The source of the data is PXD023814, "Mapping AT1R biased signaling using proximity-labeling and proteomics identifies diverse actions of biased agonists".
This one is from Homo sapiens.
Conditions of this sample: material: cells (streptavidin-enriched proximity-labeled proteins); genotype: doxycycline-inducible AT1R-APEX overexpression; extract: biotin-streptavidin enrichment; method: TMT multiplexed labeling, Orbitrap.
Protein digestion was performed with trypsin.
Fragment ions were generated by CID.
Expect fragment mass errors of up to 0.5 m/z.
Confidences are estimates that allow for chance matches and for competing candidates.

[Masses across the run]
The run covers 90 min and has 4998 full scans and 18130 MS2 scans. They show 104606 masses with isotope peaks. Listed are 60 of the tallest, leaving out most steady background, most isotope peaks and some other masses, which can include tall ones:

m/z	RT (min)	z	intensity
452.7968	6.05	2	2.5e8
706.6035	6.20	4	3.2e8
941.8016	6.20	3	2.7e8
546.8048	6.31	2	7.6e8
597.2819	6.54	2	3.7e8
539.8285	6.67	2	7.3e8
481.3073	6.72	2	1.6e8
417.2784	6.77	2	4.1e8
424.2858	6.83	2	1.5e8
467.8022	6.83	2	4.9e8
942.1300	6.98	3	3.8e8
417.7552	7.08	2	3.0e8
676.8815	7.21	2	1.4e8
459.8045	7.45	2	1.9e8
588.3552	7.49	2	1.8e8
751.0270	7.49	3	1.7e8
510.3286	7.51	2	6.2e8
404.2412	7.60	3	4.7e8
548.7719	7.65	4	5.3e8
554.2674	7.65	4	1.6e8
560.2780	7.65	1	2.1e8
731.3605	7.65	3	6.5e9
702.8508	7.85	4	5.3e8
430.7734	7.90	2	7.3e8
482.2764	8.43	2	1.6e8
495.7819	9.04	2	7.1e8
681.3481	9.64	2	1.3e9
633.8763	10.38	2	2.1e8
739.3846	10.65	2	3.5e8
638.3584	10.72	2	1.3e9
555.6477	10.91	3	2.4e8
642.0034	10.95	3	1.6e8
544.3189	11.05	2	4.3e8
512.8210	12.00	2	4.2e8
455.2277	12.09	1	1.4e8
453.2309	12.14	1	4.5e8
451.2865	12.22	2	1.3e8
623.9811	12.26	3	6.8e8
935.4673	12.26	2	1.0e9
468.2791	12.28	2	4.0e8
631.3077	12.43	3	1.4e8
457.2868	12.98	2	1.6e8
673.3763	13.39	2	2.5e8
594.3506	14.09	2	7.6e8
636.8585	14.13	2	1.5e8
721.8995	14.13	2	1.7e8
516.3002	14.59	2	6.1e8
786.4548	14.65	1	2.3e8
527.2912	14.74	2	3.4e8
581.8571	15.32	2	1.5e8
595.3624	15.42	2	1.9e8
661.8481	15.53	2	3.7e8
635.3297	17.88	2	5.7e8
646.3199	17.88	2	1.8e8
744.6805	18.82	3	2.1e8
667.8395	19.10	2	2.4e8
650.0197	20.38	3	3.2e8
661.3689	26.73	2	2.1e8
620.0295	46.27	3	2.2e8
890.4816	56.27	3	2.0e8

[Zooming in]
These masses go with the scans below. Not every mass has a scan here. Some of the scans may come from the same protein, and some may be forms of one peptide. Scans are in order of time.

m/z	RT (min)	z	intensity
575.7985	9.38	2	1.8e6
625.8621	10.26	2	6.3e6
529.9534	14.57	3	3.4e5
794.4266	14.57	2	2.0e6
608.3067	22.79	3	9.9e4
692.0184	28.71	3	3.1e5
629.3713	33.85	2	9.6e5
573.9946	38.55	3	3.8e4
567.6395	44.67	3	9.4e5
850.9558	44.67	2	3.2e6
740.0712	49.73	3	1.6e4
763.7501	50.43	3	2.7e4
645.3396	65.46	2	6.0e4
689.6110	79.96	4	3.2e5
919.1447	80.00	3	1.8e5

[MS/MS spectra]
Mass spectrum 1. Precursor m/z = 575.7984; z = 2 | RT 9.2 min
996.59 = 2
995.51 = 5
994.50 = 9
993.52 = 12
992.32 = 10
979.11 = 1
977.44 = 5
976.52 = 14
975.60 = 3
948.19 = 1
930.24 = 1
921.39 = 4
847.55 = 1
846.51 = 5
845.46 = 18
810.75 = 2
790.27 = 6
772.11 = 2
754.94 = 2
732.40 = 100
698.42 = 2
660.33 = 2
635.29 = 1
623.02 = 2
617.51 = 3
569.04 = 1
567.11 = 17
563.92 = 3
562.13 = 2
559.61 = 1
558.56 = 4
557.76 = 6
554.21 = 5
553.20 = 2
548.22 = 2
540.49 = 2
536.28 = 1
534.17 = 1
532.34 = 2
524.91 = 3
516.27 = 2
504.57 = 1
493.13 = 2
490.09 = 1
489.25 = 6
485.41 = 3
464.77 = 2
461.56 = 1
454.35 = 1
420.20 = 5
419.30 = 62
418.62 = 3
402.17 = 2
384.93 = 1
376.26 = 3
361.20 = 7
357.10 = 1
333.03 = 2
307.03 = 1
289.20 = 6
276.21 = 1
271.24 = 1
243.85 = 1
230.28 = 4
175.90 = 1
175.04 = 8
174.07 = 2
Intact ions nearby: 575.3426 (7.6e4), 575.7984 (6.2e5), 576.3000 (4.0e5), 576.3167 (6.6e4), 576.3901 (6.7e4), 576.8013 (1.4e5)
Peak assignments: y1 +R at 175.04 | y3 +LM at 419.30 | y6 +QQD at 790.27 | b1 +[+229.1629]-M at 361.20 | b2 +Q at 489.25 | b4 +QD at 732.40 | b5 +L at 845.46 | b6 +M at 976.52 | y2-NH3 at 289.20 | precursor-H2O 2+ at 567.11 | y3 M+1 at 420.20 | b2 M+1 at 490.09 | b5 M+1 at 846.51 | b6 M+1 at 977.44
Proposed peptide: [+229.1629]-MQQDLMR - very strong

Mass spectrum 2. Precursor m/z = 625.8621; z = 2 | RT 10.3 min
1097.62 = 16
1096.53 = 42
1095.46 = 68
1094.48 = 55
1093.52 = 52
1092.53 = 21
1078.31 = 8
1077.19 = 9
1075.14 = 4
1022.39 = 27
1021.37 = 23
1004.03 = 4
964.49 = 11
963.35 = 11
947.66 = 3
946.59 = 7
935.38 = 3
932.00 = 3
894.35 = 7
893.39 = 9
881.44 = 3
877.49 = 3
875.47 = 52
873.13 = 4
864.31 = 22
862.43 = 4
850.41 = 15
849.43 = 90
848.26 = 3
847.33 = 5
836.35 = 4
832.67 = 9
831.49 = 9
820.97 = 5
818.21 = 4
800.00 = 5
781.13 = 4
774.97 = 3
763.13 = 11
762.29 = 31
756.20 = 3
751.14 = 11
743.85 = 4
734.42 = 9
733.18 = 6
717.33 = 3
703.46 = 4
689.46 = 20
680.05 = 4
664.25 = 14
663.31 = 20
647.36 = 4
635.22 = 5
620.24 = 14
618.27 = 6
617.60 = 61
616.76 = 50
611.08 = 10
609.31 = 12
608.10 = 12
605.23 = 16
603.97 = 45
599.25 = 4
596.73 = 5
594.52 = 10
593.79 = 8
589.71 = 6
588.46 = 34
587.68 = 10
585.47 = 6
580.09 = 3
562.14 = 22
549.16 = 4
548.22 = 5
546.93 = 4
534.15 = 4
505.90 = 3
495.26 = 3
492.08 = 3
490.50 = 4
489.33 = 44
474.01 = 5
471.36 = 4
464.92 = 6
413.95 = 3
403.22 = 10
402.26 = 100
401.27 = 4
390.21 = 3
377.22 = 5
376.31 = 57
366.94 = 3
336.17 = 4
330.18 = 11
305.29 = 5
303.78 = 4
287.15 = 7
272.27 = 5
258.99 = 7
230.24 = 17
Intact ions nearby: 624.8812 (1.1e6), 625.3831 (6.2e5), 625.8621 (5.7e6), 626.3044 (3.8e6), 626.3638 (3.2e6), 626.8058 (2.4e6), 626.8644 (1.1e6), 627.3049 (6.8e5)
Peak assignments: y1 +K[+229.1629] at 376.31 | y2 +L at 489.33 | y3 +V at 588.46 | y4 +T at 689.46 | y5 +C[+57.0215] at 849.43 | y6 +D at 964.49 | b1 +[+229.1629]-G at 287.15 | b2 +D at 402.26 | b3 +C[+57.0215] at 562.14 | b4 +T at 663.31 | b5 +V at 762.29 | b6 +L at 875.47 | y2-H2O at 471.36 | y5-H2O at 831.49 | y6-H2O at 946.59 | precursor-H2O 2+ at 616.76 | y1 M+1 at 377.22 | b2 M+1 at 403.22 | y2 M+1 at 490.50 | b5 M+1 at 763.13 | y5 M+1 at 850.41 | y6-H2O M+1 at 947.66
Proposed peptide: [+229.1629]-GDC[+57.0215]TVLK[+229.1629] - very strong

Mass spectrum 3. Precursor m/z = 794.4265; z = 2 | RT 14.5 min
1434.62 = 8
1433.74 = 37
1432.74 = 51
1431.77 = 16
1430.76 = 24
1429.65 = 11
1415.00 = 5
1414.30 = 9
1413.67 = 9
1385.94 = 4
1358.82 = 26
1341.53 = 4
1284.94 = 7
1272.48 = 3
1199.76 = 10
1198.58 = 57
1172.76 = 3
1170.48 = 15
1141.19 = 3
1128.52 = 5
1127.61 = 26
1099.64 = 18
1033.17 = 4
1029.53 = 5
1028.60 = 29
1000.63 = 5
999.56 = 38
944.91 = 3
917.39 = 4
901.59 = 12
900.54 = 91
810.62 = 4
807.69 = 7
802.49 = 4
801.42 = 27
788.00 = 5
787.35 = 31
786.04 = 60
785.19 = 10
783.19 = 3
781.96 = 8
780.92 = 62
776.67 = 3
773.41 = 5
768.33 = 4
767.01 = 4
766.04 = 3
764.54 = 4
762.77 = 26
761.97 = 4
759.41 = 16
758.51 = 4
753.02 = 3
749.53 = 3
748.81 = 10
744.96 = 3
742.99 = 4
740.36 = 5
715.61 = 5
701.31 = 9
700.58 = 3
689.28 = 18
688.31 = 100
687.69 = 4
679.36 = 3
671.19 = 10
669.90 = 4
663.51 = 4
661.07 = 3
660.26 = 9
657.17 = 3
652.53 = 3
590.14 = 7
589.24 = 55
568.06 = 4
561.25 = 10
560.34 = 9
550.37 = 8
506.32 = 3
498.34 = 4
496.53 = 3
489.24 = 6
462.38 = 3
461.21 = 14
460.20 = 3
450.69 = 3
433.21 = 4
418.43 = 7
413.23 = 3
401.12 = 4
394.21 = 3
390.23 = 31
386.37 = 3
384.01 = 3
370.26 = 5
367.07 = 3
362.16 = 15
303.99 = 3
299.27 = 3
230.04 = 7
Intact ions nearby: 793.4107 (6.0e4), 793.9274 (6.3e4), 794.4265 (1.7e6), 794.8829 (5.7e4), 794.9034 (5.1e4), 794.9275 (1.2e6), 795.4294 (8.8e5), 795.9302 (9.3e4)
Peak assignments: y4 at 489.24 | y5 +A at 560.34 | y6 +Q at 688.31 | y7 +L at 801.42 | y9 +VV at 999.56 | y10 +Q at 1127.61 | y11 +A at 1198.58 | b1 +[+229.1629]-C[+57.0215] at 390.23 | b2 +A at 461.21 | b3 +Q at 589.24 | b5 +VV at 787.35 | b7 +LQ at 1028.60 | b8 +A at 1099.64 | b11 +ANE at 1413.67 | a1 at 362.16 | a2 at 433.21 | a3 at 561.25 | a5 at 759.41 | b4-NH3 or y6-NH3 at 671.19 | y8 or b6 at 900.54 | precursor-H2O 2+ at 785.19 | b2 M+1 at 462.38 | b3 M+1 at 590.14 | y6 M+1 at 689.28 | y7 M+1 at 802.49 | b7 M+1 at 1029.53 | y10 M+1 at 1128.52 | y11 M+1 at 1199.76
Proposed peptide: [+229.1629]-C[+57.0215]AQVVLQAANER - very strong

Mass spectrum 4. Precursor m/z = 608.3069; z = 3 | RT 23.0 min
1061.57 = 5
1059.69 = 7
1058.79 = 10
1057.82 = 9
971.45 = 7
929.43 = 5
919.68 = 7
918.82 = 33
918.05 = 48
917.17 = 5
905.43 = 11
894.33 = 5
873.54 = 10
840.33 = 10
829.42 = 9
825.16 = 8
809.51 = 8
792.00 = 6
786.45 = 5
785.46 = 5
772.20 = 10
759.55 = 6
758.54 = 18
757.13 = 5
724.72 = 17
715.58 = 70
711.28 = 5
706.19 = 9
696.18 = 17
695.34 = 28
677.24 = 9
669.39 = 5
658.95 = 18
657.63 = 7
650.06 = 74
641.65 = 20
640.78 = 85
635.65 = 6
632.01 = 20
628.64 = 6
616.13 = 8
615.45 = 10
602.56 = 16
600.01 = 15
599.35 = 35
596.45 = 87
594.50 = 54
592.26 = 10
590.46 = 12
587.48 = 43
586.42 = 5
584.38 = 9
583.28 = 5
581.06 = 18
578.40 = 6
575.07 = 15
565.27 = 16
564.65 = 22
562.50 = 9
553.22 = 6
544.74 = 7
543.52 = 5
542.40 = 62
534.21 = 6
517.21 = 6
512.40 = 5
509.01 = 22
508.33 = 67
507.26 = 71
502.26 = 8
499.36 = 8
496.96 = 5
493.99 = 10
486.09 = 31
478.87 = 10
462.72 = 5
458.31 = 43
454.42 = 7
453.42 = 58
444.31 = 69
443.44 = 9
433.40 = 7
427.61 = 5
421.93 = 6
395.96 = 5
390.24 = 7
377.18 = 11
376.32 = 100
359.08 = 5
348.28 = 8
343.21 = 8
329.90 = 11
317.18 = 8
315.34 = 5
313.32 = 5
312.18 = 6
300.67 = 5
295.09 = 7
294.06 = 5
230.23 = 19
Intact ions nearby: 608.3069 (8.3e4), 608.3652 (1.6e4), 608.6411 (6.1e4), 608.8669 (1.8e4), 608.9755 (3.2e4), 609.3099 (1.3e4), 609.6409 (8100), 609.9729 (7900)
Peak assignments: y1 +K[+229.1629] at 376.32 | y2 +M at 507.26 | y3 +S at 594.50 | y4 +T at 695.34 | y4 2+ at 348.28 | y6 +PL at 905.43 | y6 2+ at 453.42 | b1 +[+229.1629]-C[+57.0215] at 390.24 | b8 2+ at 564.65 | b9 2+ +T at 615.45 | b10 2+ +S at 658.95 | b11 2+ +M at 724.72 | b10-H2O 2+ at 650.06 | b11-H2O 2+ at 715.58 | y1 M+1 at 377.18
Proposed peptide: [+229.1629]-C[+57.0215]PDNSDPLTSMK[+229.1629] - very strong

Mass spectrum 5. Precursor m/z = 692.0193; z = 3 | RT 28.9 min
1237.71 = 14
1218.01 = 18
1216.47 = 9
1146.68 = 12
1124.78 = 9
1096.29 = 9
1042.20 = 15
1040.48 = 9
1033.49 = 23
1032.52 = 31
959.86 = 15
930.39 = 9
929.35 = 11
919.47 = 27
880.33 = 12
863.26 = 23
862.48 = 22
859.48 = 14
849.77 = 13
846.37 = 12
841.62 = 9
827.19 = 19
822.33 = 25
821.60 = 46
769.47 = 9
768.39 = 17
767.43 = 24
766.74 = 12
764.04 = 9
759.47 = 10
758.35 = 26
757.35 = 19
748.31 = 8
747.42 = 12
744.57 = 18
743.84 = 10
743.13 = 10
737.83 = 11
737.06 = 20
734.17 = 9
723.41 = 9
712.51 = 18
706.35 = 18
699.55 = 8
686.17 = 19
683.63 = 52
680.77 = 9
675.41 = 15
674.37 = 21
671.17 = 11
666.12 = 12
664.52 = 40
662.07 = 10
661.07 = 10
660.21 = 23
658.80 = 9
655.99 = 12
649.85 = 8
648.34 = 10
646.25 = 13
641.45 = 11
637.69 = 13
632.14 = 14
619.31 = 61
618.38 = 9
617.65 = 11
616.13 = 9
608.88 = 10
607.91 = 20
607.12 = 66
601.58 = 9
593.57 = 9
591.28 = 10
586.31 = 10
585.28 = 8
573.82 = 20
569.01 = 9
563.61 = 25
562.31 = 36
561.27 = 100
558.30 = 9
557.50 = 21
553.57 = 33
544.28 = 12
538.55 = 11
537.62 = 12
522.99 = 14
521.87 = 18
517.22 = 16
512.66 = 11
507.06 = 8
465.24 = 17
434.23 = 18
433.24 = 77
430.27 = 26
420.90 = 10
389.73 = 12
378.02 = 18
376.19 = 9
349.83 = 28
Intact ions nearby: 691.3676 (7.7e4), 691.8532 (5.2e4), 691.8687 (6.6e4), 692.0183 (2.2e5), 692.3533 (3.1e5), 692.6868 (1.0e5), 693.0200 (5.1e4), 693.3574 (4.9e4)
Peak assignments: y1 +K[+229.1629] at 376.19 | y2 +G at 433.24 | y6 at 929.35 | y7 2+ +I at 521.87 | y9 2+ +GI at 607.12 | y10 2+ +D at 664.52 | b4 at 747.42 | b5 +D at 862.48 | b6 +G at 919.47 | b7 +I at 1032.52 | b9 +IA at 1216.47 | b12 2+ +C[+57.0215]HQ at 821.60 | y3 or b3 at 561.27 | b11 2+ or y11 2+ at 757.35 | y2 M+1 at 434.23 | b7 M+1 at 1033.49
Proposed peptide: [+229.1629]-ESDWDGIIAC[+57.0215]HQGK[+229.1629] - very strong

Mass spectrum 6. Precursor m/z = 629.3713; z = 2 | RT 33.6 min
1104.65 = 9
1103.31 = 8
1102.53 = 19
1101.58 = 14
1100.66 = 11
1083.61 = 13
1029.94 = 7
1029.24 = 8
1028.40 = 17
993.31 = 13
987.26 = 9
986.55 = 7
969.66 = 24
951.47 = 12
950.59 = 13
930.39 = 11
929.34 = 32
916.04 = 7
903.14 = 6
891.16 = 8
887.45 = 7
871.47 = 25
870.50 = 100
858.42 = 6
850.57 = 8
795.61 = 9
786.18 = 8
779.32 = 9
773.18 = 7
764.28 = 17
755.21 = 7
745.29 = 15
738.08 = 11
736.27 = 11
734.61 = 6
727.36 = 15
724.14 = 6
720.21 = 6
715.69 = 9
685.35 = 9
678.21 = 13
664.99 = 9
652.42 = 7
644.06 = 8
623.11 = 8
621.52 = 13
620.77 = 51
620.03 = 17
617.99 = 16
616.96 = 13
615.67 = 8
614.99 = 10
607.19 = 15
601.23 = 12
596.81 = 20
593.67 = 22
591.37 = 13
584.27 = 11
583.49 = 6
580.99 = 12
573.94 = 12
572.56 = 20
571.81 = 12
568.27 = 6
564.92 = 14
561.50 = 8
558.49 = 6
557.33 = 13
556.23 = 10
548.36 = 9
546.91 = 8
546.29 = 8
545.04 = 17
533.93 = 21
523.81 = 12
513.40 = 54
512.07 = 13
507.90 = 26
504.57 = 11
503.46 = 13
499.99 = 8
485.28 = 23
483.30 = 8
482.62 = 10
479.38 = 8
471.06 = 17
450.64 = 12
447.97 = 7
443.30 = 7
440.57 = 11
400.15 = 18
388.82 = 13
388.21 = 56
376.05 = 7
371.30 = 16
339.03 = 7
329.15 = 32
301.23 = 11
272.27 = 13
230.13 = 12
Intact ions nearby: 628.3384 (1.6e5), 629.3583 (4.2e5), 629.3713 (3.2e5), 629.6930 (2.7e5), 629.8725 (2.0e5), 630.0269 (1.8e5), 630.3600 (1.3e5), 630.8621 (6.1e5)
Peak assignments: y3 +VNR at 388.21 | y6 +LED at 745.29 | y7 +L at 858.42 | y8 +A at 929.34 | b1 +[+229.1629]-V at 329.15 | b2 +A at 400.15 | b3 +L at 513.40 | b6 +LED at 870.50 | b7 +V at 969.66 | b8 +N at 1083.61 | a1 at 301.23 | a3 at 485.28 | precursor-H2O 2+ at 620.77 | b6 M+1 at 871.47 | y8 M+1 at 930.39
Proposed peptide: [+229.1629]-VALLEDVNR - very strong

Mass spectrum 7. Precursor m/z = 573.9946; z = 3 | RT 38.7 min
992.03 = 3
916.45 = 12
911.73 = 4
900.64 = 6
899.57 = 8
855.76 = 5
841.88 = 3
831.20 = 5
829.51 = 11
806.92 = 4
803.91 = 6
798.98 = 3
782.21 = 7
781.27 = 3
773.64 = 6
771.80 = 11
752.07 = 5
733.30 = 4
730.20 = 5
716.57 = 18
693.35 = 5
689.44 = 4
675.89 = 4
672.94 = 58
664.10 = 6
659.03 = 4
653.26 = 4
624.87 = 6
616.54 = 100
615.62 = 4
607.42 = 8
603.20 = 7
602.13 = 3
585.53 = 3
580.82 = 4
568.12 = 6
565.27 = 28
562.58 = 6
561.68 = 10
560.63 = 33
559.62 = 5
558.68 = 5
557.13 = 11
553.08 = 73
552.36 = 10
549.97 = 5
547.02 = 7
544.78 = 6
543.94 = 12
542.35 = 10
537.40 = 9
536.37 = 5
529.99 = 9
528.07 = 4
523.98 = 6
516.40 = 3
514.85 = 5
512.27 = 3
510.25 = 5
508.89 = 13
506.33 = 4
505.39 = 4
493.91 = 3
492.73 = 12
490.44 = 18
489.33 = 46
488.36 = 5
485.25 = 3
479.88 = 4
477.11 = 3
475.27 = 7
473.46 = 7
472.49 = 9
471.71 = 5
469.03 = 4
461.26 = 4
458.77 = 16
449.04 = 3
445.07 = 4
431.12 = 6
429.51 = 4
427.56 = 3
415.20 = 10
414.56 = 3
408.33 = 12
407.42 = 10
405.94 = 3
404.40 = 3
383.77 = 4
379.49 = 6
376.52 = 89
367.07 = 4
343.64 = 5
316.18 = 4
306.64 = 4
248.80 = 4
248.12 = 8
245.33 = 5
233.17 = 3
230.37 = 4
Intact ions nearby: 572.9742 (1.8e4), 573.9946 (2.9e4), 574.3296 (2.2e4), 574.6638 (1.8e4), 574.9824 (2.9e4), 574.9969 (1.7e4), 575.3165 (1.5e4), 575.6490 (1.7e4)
Peak assignments: y1 +K[+229.1629] at 376.52 | y2 +I at 489.33 | y3 +A at 560.63 | b4 at 716.57 | b5 +L at 829.51 | b5 2+ at 415.20 | b6 +S at 916.45 | b6 2+ at 458.77 | b9 2+ +DEA at 616.54 | b10 2+ +I at 672.94 | b9-H2O 2+ at 607.42 | b2 or y2-NH3 at 472.49 | y2 M+1 at 490.44 | y3 M+1 at 561.68
Proposed peptide: [+229.1629]-QNMILSDEAIK[+229.1629] - very strong

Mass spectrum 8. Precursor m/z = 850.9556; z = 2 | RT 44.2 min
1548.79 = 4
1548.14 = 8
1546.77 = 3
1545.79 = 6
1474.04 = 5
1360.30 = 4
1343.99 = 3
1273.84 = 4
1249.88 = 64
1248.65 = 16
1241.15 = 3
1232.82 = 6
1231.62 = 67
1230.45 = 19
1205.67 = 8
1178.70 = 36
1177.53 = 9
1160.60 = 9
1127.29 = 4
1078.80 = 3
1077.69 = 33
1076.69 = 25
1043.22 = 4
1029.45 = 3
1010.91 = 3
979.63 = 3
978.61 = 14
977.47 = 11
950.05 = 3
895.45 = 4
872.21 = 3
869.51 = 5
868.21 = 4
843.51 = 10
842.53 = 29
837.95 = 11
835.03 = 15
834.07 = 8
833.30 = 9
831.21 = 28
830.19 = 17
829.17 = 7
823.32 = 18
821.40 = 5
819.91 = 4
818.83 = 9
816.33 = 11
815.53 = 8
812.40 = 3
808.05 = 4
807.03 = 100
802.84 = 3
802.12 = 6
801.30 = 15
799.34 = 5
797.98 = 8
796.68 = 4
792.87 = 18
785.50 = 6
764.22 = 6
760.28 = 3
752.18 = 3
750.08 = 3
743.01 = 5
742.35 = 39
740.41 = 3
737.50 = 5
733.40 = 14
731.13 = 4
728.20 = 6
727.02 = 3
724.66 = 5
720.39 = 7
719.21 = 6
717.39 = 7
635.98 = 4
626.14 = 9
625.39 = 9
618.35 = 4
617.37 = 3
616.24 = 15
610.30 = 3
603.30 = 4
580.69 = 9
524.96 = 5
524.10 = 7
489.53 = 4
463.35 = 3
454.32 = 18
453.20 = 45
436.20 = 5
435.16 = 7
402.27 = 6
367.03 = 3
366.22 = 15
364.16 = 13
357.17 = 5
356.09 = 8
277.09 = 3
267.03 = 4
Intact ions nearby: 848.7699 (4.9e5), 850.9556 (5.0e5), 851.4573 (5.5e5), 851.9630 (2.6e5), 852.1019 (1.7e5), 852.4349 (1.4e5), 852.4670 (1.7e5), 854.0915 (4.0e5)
Peak assignments: y3 +HEA at 356.09 | y4 +P at 453.20 | y5 +A at 524.10 | y6 +T at 625.39 | b4 at 616.24 | b5 +T at 717.39 | b6 +I at 830.19 | b7 +F at 977.47 | b8 +V at 1076.69 | b9 +T at 1177.53 | b10 +A at 1248.65 | b12 2+ +PH at 742.35 | y4-H2O at 435.16 | b6-H2O at 812.40 | b10-H2O at 1230.45 | a2 at 402.27 | y4 M+1 at 454.32 | b4 M+1 at 617.37
Proposed peptide: [+229.1629]-ISGETIFVTAPHEA - very strong

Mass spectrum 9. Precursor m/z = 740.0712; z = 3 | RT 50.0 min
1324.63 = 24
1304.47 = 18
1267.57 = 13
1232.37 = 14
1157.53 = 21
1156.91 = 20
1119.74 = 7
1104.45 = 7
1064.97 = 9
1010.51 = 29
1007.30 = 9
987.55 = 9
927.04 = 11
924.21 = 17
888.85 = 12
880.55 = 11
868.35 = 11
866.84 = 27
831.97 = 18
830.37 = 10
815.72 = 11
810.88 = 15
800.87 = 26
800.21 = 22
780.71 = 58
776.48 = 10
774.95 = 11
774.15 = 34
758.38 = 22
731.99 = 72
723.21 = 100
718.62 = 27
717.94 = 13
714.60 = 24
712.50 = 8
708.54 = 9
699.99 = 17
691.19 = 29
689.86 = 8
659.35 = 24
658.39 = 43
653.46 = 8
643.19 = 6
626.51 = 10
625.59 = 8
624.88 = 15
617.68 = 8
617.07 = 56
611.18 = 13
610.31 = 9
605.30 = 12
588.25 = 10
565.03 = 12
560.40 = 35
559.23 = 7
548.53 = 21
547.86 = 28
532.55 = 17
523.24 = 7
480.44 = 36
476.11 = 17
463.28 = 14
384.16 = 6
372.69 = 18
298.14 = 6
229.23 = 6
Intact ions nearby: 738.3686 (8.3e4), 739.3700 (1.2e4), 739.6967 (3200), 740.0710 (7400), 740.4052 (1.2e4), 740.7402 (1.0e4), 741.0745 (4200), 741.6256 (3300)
Peak assignments: y5 at 559.23 | y6 +V at 658.39 | y11 at 1119.74 | y11 2+ at 560.40 | y12 2+ +L at 617.07 | y14 2+ +PD at 723.21 | y17 2+ +GDD at 866.84 | b12 at 1324.63 | b15 2+ +HVV at 830.37 | y2-NH3 at 229.23 | y15 2+ or b14 2+ at 780.71
Proposed peptide: [+229.1629]-GLSGDDPDLGPAHVVTVIAR - very strong

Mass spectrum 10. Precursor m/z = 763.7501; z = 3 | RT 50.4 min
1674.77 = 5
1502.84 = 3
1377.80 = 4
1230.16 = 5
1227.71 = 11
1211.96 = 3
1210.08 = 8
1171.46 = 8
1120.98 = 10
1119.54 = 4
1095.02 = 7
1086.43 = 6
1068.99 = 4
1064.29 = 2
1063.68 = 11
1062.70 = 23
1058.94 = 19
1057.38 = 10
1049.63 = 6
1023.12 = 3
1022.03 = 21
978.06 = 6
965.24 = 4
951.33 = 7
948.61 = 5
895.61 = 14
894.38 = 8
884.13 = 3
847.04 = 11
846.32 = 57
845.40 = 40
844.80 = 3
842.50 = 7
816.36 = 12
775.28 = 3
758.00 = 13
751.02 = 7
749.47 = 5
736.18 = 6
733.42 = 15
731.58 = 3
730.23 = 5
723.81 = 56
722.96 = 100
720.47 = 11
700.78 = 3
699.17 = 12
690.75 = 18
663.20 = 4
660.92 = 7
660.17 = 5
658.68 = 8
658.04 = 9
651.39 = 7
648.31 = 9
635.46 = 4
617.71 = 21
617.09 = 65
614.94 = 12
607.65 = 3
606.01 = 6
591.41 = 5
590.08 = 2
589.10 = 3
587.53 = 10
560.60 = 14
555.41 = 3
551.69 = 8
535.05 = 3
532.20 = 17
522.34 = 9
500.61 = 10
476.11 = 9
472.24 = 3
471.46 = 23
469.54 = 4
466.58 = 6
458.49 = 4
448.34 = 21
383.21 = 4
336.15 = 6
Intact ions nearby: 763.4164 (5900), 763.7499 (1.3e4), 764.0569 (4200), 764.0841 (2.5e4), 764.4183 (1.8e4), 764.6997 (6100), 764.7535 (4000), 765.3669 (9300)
Against scan 9, the neutral mass is about 71.04 Da heavier. The peaks in common include that scan's y6, y11, y11 2+, y12 2+ and y14 2+.
Peak assignments: y4 at 458.49 | y6 +VT at 658.68 | y8 +HV at 894.38 | y10 +PA at 1062.70 | y10 2+ at 532.20 | y11 +G at 1119.54 | y11 2+ at 560.60 | y12 2+ +L at 617.09 | y14 2+ +PD at 722.96 | y16 +DD at 1674.77 | b3 +[+229.1629]-AGL at 471.46 | b6 +SGD at 730.23 | b7 +D at 845.40 | b9 +PD at 1057.38 | b11 +LG at 1227.71 | b15 2+ at 816.36 | y9-NH3 at 948.61 | b13-H2O at 1377.80 | y10 M+1 at 1063.68
Proposed peptide: [+229.1629]-AGLSGDDPDLGPAHVVTVIAR - very strong

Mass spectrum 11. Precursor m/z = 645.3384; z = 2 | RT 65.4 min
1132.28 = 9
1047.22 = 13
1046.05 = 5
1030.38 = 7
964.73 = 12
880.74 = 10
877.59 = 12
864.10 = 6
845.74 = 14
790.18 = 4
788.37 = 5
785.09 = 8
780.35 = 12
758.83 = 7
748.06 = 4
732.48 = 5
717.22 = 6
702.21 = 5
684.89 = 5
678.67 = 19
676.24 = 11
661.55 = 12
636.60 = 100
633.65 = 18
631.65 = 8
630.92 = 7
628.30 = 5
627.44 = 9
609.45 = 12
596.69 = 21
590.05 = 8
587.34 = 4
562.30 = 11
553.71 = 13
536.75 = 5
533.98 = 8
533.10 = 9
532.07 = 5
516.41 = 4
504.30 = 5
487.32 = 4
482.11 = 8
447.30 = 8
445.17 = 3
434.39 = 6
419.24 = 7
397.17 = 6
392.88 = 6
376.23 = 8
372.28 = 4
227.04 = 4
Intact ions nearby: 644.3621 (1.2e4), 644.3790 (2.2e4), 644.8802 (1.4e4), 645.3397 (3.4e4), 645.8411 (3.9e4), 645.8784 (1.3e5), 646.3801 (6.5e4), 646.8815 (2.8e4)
Peak assignments: none
Proposed peptide: not identified

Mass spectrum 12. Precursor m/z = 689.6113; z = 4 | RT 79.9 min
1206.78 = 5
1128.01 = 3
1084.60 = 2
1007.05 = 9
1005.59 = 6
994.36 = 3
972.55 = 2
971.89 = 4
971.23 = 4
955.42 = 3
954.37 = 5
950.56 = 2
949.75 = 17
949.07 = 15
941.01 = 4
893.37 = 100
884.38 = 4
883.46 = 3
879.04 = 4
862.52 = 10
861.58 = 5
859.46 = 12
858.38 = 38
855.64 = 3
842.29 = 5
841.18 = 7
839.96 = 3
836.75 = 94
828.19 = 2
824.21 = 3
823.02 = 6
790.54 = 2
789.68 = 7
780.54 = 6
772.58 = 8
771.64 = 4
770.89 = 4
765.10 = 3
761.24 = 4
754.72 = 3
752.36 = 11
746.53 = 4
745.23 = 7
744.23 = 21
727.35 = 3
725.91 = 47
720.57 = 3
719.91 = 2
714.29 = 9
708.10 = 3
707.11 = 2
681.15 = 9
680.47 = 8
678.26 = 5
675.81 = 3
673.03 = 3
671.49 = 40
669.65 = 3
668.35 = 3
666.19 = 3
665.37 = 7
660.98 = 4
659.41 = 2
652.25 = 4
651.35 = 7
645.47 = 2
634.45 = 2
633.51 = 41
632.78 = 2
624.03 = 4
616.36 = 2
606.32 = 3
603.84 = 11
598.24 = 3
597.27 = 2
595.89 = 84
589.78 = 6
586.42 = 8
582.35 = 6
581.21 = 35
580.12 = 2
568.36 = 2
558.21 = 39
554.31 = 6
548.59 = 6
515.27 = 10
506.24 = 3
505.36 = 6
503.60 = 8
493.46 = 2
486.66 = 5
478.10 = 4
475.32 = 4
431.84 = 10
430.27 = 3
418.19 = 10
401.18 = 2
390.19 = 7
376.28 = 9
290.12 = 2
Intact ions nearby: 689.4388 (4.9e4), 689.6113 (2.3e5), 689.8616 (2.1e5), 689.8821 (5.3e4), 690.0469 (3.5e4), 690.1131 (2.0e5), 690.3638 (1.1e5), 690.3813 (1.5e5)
Peak assignments: y2 +DR at 290.12 | y3 +Q at 418.19 | y4 +Y at 581.21 | y5 +Y at 744.23 | y6 +N at 858.38 | y8 +LI at 1084.60 | b12 3+ at 515.27 | b13 2+ +E at 836.75 | b13 3+ at 558.21 | b14 2+ +L at 893.37 | b14 3+ at 595.89 | b15 2+ +I at 949.75 | b15 3+ at 633.51 | b16 2+ +N at 1007.05 | b17 3+ +Y at 725.91 | b16 3+ or y10 2+ at 671.49 | y4 M+1 at 582.35 | y5 M+1 at 745.23 | y6 M+1 at 859.46
Proposed peptide: [+229.1629]-GLHIVVHADELEELINYYQDR - very strong

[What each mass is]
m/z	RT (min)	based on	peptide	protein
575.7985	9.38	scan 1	[+229.1629]-MQQDLMR	COLEC12
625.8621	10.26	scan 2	[+229.1629]-GDC[+57.0215]TVLK[+229.1629]	ACSL4
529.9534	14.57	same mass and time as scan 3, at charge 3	[+229.1629]-C[+57.0215]AQVVLQAANER	FSCN1
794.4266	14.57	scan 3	[+229.1629]-C[+57.0215]AQVVLQAANER	FSCN1
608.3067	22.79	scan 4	[+229.1629]-C[+57.0215]PDNSDPLTSMK[+229.1629]	MYO9B
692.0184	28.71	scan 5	[+229.1629]-ESDWDGIIAC[+57.0215]HQGK[+229.1629]	WDR36
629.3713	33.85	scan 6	[+229.1629]-VALLEDVNR	MYO9B
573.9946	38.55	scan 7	[+229.1629]-QNMILSDEAIK[+229.1629]	MIA3
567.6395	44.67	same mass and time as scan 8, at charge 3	[+229.1629]-ISGETIFVTAPHEA	CLTC
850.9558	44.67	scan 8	[+229.1629]-ISGETIFVTAPHEA	CLTC
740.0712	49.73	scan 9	[+229.1629]-GLSGDDPDLGPAHVVTVIAR	TMEM43
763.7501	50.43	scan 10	[+229.1629]-AGLSGDDPDLGPAHVVTVIAR	TMEM43
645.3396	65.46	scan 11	no label	-
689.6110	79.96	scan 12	[+229.1629]-GLHIVVHADELEELINYYQDR	CLTC
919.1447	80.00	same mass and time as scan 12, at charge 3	[+229.1629]-GLHIVVHADELEELINYYQDR	CLTC

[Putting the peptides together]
- Scans 4 and 6: 2 peptides of Unconventional myosin-IXb (MYO9B, Q13459). These scans cover residues 1832-1840 and 1857-1868 of its 2157 residues.
- Scans 8 and 12: 2 peptides of Clathrin heavy chain 1 (CLTC, Q00610). These scans cover residues 298-311 and 1273-1293 of its 1675 residues.
- Scans 9 and 10: 2 peptides of Transmembrane protein 43 (TMEM43, Q9BTV4). These scans cover residues 246-266 of its 400 residues.